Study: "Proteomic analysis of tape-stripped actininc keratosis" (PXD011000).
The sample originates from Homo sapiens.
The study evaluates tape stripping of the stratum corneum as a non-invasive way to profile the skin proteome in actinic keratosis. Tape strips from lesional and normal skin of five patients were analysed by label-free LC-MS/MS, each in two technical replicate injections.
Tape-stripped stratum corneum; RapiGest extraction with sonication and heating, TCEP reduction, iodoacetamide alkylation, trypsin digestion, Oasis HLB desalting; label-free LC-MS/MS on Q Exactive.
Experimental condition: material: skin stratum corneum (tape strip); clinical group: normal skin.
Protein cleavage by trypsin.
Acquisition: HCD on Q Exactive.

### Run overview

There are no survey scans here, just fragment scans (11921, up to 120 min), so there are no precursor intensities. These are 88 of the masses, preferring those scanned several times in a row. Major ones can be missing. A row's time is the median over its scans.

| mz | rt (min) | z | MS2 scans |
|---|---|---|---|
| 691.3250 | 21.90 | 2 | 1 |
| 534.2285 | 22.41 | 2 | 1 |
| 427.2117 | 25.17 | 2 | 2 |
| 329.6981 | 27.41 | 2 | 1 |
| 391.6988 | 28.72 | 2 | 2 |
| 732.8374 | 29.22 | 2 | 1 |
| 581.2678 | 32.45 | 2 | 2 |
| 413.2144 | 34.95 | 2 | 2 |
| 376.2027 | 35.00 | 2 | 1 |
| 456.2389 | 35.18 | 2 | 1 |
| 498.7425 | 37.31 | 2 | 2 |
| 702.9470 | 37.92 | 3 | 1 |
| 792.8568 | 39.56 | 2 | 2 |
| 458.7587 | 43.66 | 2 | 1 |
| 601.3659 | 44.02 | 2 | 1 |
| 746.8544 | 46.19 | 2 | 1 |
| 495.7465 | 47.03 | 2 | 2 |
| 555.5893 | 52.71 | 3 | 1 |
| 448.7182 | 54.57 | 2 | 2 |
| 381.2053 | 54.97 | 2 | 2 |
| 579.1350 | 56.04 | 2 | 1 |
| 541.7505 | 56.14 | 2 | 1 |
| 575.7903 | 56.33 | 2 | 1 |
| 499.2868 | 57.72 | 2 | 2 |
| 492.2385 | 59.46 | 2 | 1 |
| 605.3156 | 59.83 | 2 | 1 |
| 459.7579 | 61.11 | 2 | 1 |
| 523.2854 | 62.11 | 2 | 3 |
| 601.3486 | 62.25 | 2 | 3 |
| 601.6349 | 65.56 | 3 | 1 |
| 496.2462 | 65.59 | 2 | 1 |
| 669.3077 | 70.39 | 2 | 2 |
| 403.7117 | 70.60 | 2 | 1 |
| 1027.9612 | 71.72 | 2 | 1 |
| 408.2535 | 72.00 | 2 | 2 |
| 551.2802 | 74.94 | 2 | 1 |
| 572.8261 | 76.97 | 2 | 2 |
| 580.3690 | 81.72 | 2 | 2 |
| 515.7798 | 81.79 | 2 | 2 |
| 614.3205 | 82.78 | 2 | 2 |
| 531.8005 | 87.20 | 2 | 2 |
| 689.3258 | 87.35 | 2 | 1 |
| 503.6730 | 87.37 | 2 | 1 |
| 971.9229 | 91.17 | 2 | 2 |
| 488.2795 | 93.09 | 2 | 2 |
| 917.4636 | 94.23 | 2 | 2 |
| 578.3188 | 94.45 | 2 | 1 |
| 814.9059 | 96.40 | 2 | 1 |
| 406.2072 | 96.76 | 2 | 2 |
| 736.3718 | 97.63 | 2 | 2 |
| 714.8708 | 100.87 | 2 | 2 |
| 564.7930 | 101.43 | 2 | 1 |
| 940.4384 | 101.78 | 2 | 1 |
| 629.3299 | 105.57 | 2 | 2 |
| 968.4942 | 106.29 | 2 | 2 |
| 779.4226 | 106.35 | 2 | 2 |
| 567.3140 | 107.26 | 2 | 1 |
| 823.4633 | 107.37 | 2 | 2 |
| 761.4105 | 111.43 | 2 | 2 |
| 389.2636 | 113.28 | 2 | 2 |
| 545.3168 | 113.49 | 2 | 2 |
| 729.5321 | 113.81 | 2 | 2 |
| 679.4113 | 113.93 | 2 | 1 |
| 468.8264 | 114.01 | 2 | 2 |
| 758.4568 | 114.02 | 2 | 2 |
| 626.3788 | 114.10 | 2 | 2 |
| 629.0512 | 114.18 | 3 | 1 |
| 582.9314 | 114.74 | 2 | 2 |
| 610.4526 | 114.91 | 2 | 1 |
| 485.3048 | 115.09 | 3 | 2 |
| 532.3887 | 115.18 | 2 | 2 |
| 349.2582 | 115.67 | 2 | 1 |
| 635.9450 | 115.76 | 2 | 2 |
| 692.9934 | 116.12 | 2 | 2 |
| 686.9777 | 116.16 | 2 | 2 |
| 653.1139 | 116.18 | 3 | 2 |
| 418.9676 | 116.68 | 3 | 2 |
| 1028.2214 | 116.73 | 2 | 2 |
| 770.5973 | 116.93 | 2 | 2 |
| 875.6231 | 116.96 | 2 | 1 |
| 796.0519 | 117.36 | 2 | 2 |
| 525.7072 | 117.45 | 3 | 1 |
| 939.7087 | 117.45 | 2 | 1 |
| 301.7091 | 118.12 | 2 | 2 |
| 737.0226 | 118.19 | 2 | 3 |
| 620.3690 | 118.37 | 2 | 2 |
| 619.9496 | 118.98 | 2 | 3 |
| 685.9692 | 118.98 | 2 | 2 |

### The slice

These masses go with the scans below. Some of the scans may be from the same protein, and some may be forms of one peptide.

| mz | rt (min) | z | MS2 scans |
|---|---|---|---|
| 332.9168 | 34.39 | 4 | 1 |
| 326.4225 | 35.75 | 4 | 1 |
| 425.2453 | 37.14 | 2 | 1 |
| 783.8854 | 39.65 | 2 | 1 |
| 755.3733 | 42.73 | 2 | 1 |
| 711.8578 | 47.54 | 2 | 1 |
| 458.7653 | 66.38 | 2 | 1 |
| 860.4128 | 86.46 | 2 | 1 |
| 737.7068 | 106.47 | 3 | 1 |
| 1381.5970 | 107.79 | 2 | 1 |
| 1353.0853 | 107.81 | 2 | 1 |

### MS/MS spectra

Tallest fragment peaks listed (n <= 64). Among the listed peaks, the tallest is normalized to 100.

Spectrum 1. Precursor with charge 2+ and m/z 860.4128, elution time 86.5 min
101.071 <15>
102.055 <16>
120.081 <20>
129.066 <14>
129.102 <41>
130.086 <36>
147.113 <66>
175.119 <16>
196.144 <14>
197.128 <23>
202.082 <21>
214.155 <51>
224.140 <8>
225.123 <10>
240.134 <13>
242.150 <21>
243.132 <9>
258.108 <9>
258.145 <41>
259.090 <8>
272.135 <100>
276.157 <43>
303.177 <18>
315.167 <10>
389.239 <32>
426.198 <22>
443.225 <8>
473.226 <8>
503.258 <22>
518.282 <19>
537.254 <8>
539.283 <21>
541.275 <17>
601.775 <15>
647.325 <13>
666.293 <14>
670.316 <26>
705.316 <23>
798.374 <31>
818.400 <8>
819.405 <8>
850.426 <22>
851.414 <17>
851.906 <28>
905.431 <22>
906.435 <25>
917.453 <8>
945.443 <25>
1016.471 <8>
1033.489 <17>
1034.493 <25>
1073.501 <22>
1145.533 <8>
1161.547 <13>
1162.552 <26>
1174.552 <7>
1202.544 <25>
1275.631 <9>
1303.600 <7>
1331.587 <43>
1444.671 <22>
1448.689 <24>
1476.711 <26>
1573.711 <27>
Proposed peptide: RDPTAEQFQEELEK
Reliability: 0.99
Source protein: Caspase-14 (CASP14, P31944)
Fragment assignments: 101.071 = immonium Q | 102.055 = immonium E | 120.081 = immonium F | 129.102 = y1-18 | 130.086 = y1-17 | 147.113 = y1 | 225.123 = int EL-18 | 243.132 = int EL | 258.108 = int EQ | 258.145 = y2-18 | 272.135 = b2 | 276.157 = y2 | 389.239 = y3 | 473.226 = b8(2+) | 518.282 = y4 | 537.254 = b9(2+) | 541.275 = b5 | 601.775 = b10(2+) | 647.325 = y5 | 666.293 = b11(2+) | 670.316 = b6 | 798.374 = b7 | 851.414 = prec-18(2+) | 851.906 = prec-17(2+) | 905.431 = y7-17 | 906.435 = y7-17 iso1 | 917.453 = a8 | 945.443 = b8 | 1033.489 = y8-17 | 1073.501 = b9 | 1161.547 = y9-18 | 1174.552 = a10 | 1202.544 = b10 | 1303.600 = a11 | 1331.587 = b11 | 1444.671 = b12 | 1448.689 = y12 | 1573.711 = b13
Further peaks fit a co-eluting peptide: QISNLQQSISDAEQR (2+), giving 175.119 = y1 | 242.150 = b2 | 303.177 = y2 | 443.225 = b4 | 503.258 = y4 | 705.316 = y6 | 818.400 = y7

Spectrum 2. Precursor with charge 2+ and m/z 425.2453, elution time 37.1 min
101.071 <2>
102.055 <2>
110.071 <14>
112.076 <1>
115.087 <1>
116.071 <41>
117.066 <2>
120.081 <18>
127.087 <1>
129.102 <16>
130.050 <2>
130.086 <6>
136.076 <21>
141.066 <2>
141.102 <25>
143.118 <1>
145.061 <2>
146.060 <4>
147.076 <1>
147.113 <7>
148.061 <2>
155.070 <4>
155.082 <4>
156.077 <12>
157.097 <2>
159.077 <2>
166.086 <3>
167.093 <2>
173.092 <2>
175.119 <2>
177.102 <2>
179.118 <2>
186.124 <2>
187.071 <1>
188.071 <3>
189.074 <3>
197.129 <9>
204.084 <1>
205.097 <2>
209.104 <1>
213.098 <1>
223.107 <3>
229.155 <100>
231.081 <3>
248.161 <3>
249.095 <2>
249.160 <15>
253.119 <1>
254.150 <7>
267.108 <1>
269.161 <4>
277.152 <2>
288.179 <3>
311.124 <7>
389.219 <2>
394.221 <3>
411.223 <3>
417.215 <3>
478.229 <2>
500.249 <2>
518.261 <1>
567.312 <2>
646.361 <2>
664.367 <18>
Proposed peptide: GKPGVYTK
Reliability: 0.60
Source protein: Anionic trypsin (Q29463, Bos taurus), a common contaminant, if the peptide is right
Fragment assignments: 129.102 = y1-18 | 130.086 = y1-17 | 136.076 = immonium Y | 147.113 = y1 | 186.124 = b2 | 248.161 = y2 | 411.223 = y3 | 567.312 = y5 | 646.361 = y6-18 | 664.367 = y6

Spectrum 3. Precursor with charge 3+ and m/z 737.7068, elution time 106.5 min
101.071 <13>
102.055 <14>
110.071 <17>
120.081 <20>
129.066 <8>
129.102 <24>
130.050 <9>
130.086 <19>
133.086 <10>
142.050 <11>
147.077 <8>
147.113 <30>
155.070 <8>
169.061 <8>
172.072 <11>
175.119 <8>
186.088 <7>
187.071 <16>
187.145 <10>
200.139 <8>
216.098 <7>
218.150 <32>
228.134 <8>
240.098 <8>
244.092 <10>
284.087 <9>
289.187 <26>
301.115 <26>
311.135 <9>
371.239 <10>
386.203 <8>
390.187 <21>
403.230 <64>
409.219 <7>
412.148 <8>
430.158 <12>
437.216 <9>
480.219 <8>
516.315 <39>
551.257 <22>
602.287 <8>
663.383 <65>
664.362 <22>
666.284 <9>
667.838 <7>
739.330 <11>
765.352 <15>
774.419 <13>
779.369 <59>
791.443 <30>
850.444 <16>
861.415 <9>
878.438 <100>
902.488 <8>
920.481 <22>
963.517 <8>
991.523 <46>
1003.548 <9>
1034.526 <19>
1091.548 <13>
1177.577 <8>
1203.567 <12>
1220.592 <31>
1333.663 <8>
Proposed peptide: LGEHNIDVLEGNEQFINAAK
Reliability: 0.99
Source protein: Trypsin (P00761, Sus scrofa), a common contaminant
Fragment assignments: 101.071 = immonium Q | 102.055 = immonium E | 110.071 = immonium H | 120.081 = immonium F | 129.102 = y1-18 | 130.086 = y1-17 | 147.113 = y1 | 169.061 = int GE-18 | 172.072 = int GN | 186.088 = int NA | 187.071 = int GE | 200.139 = y2-18 | 216.098 = int NE-28 | 218.150 = y2 | 228.134 = int NI | 244.092 = int NE | 289.187 = y3 | 301.115 = int EGN | 386.203 = y4-17 | 390.187 = b7(2+) | 403.230 = y4 | 409.219 = a4 | 430.158 = int EGNE | 437.216 = b4 | 480.219 = int HNID | 516.315 = y5 | 551.257 = b5 | 602.287 = y11-17(2+) | 663.383 = y6 | 774.419 = y7-17 | 779.369 = b7 | 791.443 = y7 | 850.444 = a8 | 861.415 = b8-17 | 878.438 = b8 | 920.481 = y8 | 991.523 = b9 | 1034.526 = y9 | 1091.548 = y10 | 1177.577 = b11 | 1203.567 = y11-17 | 1220.592 = y11

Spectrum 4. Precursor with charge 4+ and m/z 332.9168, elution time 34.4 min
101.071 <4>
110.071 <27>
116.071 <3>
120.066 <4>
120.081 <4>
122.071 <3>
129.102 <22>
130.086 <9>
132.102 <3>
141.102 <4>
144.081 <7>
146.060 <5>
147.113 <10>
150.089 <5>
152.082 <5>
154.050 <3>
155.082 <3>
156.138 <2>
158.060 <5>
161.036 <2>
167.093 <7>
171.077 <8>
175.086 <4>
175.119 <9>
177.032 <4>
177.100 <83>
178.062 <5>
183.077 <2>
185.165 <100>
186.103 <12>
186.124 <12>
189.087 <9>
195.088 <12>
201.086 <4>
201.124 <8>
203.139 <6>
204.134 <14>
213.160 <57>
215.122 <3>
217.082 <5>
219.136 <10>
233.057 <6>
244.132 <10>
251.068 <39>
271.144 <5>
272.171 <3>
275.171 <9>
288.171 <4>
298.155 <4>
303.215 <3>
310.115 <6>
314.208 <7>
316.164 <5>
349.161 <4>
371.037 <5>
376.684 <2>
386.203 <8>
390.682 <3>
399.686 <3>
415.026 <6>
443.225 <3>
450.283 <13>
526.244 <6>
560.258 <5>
Proposed peptide: GHDIHHTAGQAGK
Reliability: 0.99
Source protein: Suprabasin (SBSN, Q6UWP8)
Fragment assignments: 101.071 = immonium Q | 110.071 = immonium H | 129.102 = y1-18 | 130.086 = y1-17 | 147.113 = y1 | 167.093 = a2 | 186.124 = y2-18 | 195.088 = b2 | 204.134 = y2 | 275.171 = y3 | 310.115 = b3 | 349.161 = b6(2+) | 376.684 = y8-17(2+) | 386.203 = y4-17 | 390.682 = b7-18(2+) | 399.686 = b7(2+) | 443.225 = y5-17 | 560.258 = b5

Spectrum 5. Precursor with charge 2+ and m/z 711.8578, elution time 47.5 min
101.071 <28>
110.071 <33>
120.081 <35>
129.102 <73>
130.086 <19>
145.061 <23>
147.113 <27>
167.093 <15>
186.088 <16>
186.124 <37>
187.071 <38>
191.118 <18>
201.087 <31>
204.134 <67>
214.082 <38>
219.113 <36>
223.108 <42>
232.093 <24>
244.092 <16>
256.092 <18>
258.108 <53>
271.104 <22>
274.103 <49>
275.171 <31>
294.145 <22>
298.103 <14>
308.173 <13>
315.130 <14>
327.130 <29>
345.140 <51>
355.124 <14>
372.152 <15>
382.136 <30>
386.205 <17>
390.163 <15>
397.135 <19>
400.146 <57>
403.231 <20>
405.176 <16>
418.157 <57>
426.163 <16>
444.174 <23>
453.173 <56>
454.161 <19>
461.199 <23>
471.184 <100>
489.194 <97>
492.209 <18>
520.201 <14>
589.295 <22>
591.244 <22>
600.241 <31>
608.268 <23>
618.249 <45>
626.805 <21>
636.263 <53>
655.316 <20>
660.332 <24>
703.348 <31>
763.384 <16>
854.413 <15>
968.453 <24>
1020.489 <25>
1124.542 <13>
Proposed peptide: LGQGVNH(cam)AADQAGK
Reliability: 0.90
Source protein: Suprabasin (SBSN, Q6UWP8)
Fragment assignments: 101.071 = immonium Q | 110.071 = immonium H | 129.102 = y1-18 | 130.086 = y1-17 | 147.113 = y1 | 186.124 = y2-18 | 204.134 = y2 | 258.108 = int AAD | 275.171 = y3 | 315.130 = int ADQ | 372.152 = int DQAG | 386.205 = y4-17 | 403.231 = y4 | 589.295 = y6 | 626.805 = y12(2+) | 655.316 = y13(2+) | 660.332 = y7 | 703.348 = prec-17(2+) | 763.384 = b7 | 854.413 = y8 | 968.453 = y9 | 1020.489 = b10 | 1124.542 = y11

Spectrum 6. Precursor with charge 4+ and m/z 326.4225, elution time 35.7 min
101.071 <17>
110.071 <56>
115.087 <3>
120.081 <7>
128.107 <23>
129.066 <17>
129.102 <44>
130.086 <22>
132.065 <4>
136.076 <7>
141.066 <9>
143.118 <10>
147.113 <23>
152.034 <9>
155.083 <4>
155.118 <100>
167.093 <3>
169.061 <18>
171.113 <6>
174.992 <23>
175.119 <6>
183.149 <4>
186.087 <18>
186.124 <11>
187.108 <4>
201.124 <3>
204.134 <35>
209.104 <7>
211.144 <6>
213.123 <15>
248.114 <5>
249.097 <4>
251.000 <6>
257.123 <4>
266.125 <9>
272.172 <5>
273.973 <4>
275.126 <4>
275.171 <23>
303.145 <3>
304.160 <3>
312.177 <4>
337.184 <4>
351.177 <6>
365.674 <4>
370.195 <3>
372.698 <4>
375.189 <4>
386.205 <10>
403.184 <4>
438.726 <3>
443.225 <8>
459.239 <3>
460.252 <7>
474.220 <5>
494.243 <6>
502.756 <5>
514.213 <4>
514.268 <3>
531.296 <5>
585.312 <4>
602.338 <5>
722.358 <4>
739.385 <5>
Proposed peptide: LGQGAHHAAGQAGK
Reliability: 0.99
Source protein: Suprabasin (SBSN, Q6UWP8)
Fragment assignments: 101.071 = immonium Q | 110.071 = immonium H | 129.102 = y1-18 | 130.086 = y1-17 | 143.118 = a2 | 147.113 = y1 | 171.113 = b2 | 186.124 = y2-18 | 187.108 = y2-17 | 204.134 = y2 | 257.123 = int QGA | 266.125 = int GAH | 275.171 = y3 | 351.177 = b7(2+) | 370.195 = y8(2+) | 386.205 = y4-17 | 403.184 = int GAHH | 438.726 = y9(2+) | 443.225 = y5-17 | 460.252 = y5 | 494.243 = y11-17(2+) | 502.756 = y11(2+) | 514.268 = y6-17 | 722.358 = y8-17 | 739.385 = y8

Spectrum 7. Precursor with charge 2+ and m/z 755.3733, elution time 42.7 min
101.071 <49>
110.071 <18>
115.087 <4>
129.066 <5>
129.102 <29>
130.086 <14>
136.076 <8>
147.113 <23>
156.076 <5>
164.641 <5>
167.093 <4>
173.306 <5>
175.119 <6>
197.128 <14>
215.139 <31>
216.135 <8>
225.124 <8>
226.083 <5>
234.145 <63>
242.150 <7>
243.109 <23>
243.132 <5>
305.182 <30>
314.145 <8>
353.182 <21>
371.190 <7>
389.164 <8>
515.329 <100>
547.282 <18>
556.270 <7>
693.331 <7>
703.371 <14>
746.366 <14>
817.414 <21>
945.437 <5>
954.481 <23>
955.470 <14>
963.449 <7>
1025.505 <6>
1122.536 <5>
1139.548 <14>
Proposed peptide: ELQNAHNGVNQASK
Reliability: 0.99
Source protein: Suprabasin (SBSN, Q6UWP8)
Fragment assignments: 101.071 = immonium Q | 110.071 = immonium H | 129.102 = y1-18 | 130.086 = y1-17 | 147.113 = y1 | 215.139 = a2 | 216.135 = y2-18 | 225.124 = b2-18 | 234.145 = y2 | 242.150 = int LQ | 243.109 = int QN | 243.132 = b2 | 305.182 = y3 | 314.145 = int QNA | 353.182 = b3-18 | 371.190 = b3 | 547.282 = y5 | 556.270 = b5 | 693.331 = b6 | 703.371 = y7 | 746.366 = prec-18(2+) | 817.414 = y8 | 945.437 = b9-18 | 954.481 = y9 | 963.449 = b9 | 1025.505 = y10 | 1122.536 = y11-17 | 1139.548 = y11

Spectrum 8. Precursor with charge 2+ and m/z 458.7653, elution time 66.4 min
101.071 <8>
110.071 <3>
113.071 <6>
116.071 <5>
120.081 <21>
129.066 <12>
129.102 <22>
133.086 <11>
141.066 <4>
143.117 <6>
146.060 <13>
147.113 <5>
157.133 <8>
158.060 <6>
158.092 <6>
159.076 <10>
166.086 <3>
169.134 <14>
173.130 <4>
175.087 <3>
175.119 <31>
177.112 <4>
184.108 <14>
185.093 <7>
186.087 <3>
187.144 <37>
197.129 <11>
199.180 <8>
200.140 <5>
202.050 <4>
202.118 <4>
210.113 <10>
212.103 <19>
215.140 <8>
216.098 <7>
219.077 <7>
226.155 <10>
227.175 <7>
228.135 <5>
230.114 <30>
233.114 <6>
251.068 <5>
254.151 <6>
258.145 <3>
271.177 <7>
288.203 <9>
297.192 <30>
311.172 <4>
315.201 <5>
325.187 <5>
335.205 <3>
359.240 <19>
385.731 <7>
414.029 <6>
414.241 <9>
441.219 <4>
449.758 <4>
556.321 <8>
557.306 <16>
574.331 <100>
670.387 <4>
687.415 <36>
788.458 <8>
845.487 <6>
Proposed peptide: QTLQSAIR
Reliability: 0.99
Source protein: Isoform 3 of Serine/threonine-protein phosphatase 2B catalytic subunit beta isoform (PPP3CB, P16298-3)
Fragment assignments: 101.071 = a1 | 141.066 = int SA-18 | 158.092 = y1-17 | 159.076 = int SA | 175.119 = y1 | 187.144 = int TL-28 | 197.129 = int TL-18 | 202.118 = a2 | 212.103 = b2-18 | 215.140 = int TL | 216.098 = int QS | 230.114 = b2 | 271.177 = y2-17 | 288.203 = y2 | 315.201 = a3 | 325.187 = b3-18 | 335.205 = y6-18(2+) | 359.240 = y3 | 385.731 = y7-18(2+) | 449.758 = prec-18(2+) | 556.321 = y5-18 | 557.306 = y5-17 | 574.331 = y5 | 670.387 = y6-17 | 687.415 = y6 | 788.458 = y7

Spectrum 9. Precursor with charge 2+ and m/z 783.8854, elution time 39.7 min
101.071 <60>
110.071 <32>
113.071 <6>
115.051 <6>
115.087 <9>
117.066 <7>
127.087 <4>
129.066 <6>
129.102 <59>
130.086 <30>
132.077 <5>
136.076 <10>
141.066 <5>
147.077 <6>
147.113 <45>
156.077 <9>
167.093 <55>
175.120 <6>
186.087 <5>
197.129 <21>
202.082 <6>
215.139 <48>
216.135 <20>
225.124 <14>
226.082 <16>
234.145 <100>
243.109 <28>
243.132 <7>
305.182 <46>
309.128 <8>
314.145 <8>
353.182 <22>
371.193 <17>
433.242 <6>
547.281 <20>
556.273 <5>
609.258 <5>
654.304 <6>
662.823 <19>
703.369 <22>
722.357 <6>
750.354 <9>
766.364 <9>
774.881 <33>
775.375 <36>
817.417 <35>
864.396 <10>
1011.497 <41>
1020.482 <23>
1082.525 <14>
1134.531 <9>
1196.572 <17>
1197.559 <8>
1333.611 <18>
Against scan 7, this peptide measures about 57.02 Da heavier. Shared peaks include that scan's b3, b5, y1, y2, y3, y5, y7 and y8. Shifted by that mass: scan 7's b6 to 750.354, b9 to 1020.482, y9 to 1011.497, y10 to 1082.525, y11 to 1196.572.
Proposed peptide: ELQNAH(cam)NGVNQASK
Reliability: 0.90
Source protein: Suprabasin (SBSN, Q6UWP8)
Fragment assignments: 101.071 = immonium Q | 110.071 = immonium H | 129.102 = y1-18 | 130.086 = y1-17 | 147.113 = y1 | 186.087 = int NA | 215.139 = a2 | 216.135 = y2-18 | 225.124 = b2-18 | 234.145 = y2 | 243.109 = int QN | 243.132 = b2 | 305.182 = y3 | 309.128 = int H(cam)N | 314.145 = int QNA | 353.182 = b3-18 | 371.193 = b3 | 433.242 = y4 | 547.281 = y5 | 556.273 = b5 | 654.304 = y12-17(2+) | 662.823 = y12(2+) | 703.369 = y7 | 722.357 = a6 | 750.354 = b6 | 774.881 = prec-18(2+) | 775.375 = prec-17(2+) | 817.417 = y8 | 864.396 = b7 | 1011.497 = y9 | 1020.482 = b9 | 1082.525 = y10 | 1134.531 = b10 | 1196.572 = y11 | 1333.611 = b12

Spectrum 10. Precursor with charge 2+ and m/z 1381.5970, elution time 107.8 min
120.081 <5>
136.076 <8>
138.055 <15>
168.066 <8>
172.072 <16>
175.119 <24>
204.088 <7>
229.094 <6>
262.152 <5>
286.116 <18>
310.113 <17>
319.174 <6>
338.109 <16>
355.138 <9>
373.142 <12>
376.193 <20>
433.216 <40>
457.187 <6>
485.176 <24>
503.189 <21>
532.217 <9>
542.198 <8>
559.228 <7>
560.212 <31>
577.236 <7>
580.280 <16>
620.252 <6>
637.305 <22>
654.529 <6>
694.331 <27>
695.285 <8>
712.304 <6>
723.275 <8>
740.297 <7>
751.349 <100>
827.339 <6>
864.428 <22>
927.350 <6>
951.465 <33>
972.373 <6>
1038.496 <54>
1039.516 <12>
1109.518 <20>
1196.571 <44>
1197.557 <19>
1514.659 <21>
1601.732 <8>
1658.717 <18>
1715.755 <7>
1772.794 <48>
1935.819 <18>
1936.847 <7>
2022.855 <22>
Proposed peptide: (cam)-GGGGSFGYSYGGGSGGGFSASSLGGGFGGGSR
Reliability: 0.60
Source protein: Keratin, type I cytoskeletal 9 (KRT9, P35527) (or a close relative), if the peptide is right
Fragment assignments: 120.081 = immonium F | 136.076 = immonium Y | 172.072 = b2 | 175.119 = y1 | 229.094 = b3 | 262.152 = y2 | 286.116 = b4 | 319.174 = y3 | 355.138 = b5-18 | 373.142 = b5 | 376.193 = y4 | 433.216 = y5 | 559.228 = b7-18 | 577.236 = b7 | 580.280 = y6 | 637.305 = y7 | 694.331 = y8 | 712.304 = a8 | 740.297 = b8 | 751.349 = y9 | 827.339 = b9 | 864.428 = y10 | 951.465 = y11 | 972.373 = b10-18 | 1038.496 = y12 | 1109.518 = y13 | 1196.571 = y14 | 1601.732 = y19 | 1715.755 = y21 | 1772.794 = y22 | 2022.855 = y24

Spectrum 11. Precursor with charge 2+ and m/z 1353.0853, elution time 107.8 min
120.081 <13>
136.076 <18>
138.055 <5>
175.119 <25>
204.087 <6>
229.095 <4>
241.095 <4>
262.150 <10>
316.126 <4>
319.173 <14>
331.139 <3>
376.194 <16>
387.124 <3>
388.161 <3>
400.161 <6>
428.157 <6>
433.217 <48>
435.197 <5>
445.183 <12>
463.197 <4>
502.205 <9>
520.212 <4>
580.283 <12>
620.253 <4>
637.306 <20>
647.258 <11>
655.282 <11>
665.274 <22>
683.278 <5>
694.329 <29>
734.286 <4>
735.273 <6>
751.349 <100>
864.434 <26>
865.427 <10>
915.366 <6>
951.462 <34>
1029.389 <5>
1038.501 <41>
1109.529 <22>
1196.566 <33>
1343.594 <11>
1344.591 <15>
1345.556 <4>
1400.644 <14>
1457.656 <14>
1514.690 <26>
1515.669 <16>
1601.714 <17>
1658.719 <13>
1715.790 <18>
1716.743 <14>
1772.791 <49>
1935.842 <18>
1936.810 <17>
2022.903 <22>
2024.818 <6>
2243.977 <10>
Proposed peptide: GGGGSFGYSYGGGSGGGFSASSLGGGFGGGSR
Reliability: 0.99
Source protein: Keratin, type I cytoskeletal 9 (KRT9, P35527) (or a close relative)
Fragment assignments: 120.081 = immonium F | 136.076 = immonium Y | 175.119 = y1 | 229.095 = b4 | 262.150 = y2 | 316.126 = b5 | 319.173 = y3 | 376.194 = y4 | 433.217 = y5 | 435.197 = a6 | 445.183 = b6-18 | 463.197 = b6 | 502.205 = b7-18 | 520.212 = b7 | 580.283 = y6 | 637.306 = y7 | 655.282 = a8 | 665.274 = b8-18 | 683.278 = b8 | 694.329 = y8 | 751.349 = y9 | 864.434 = y10 | 915.366 = b10-18 | 951.462 = y11 | 1029.389 = b12-18 | 1038.501 = y12 | 1109.529 = y13 | 1196.566 = y14 | 1344.591 = prec-17(2+) | 1400.644 = y16 | 1457.656 = y17 | 1514.690 = y18 | 1601.714 = y19 | 1658.719 = y20 | 1715.790 = y21 | 1772.791 = y22 | 1935.842 = y23 | 1936.810 = b23-18 | 2022.903 = y24

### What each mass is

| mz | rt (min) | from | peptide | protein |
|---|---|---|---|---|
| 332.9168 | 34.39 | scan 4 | GHDIHHTAGQAGK | SBSN |
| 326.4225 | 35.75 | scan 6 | LGQGAHHAAGQAGK | SBSN |
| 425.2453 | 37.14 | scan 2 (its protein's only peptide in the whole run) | GKPGVYTK (uncertain) | Anionic trypsin (Q29463) of Bos taurus, a contaminant, if the peptide is right (rests on one peptide) |
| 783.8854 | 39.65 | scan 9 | ELQNAH(cam)NGVNQASK | SBSN |
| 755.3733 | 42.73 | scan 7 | ELQNAHNGVNQASK | SBSN |
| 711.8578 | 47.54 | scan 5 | LGQGVNH(cam)AADQAGK | SBSN |
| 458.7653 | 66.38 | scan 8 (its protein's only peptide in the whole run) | QTLQSAIR | PPP3CB (rests on one peptide) |
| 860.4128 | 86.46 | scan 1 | RDPTAEQFQEELEK | CASP14 |
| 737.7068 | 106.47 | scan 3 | LGEHNIDVLEGNEQFINAAK | Trypsin (P00761) of Sus scrofa, a contaminant |
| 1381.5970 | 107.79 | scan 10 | (cam)-GGGGSFGYSYGGGSGGGFSASSLGGGFGGGSR (uncertain) | KRT9 (or a close relative), if the peptide is right |
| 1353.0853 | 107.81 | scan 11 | GGGGSFGYSYGGGSGGGFSASSLGGGFGGGSR | KRT9 (or a close relative) |

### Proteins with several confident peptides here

- Scans 4, 5, 6, 7 and 9: 4 peptides of Suprabasin (SBSN, Q6UWP8). These scans cover residues 423-435, 494-507 and 512-539 of its 590 residues.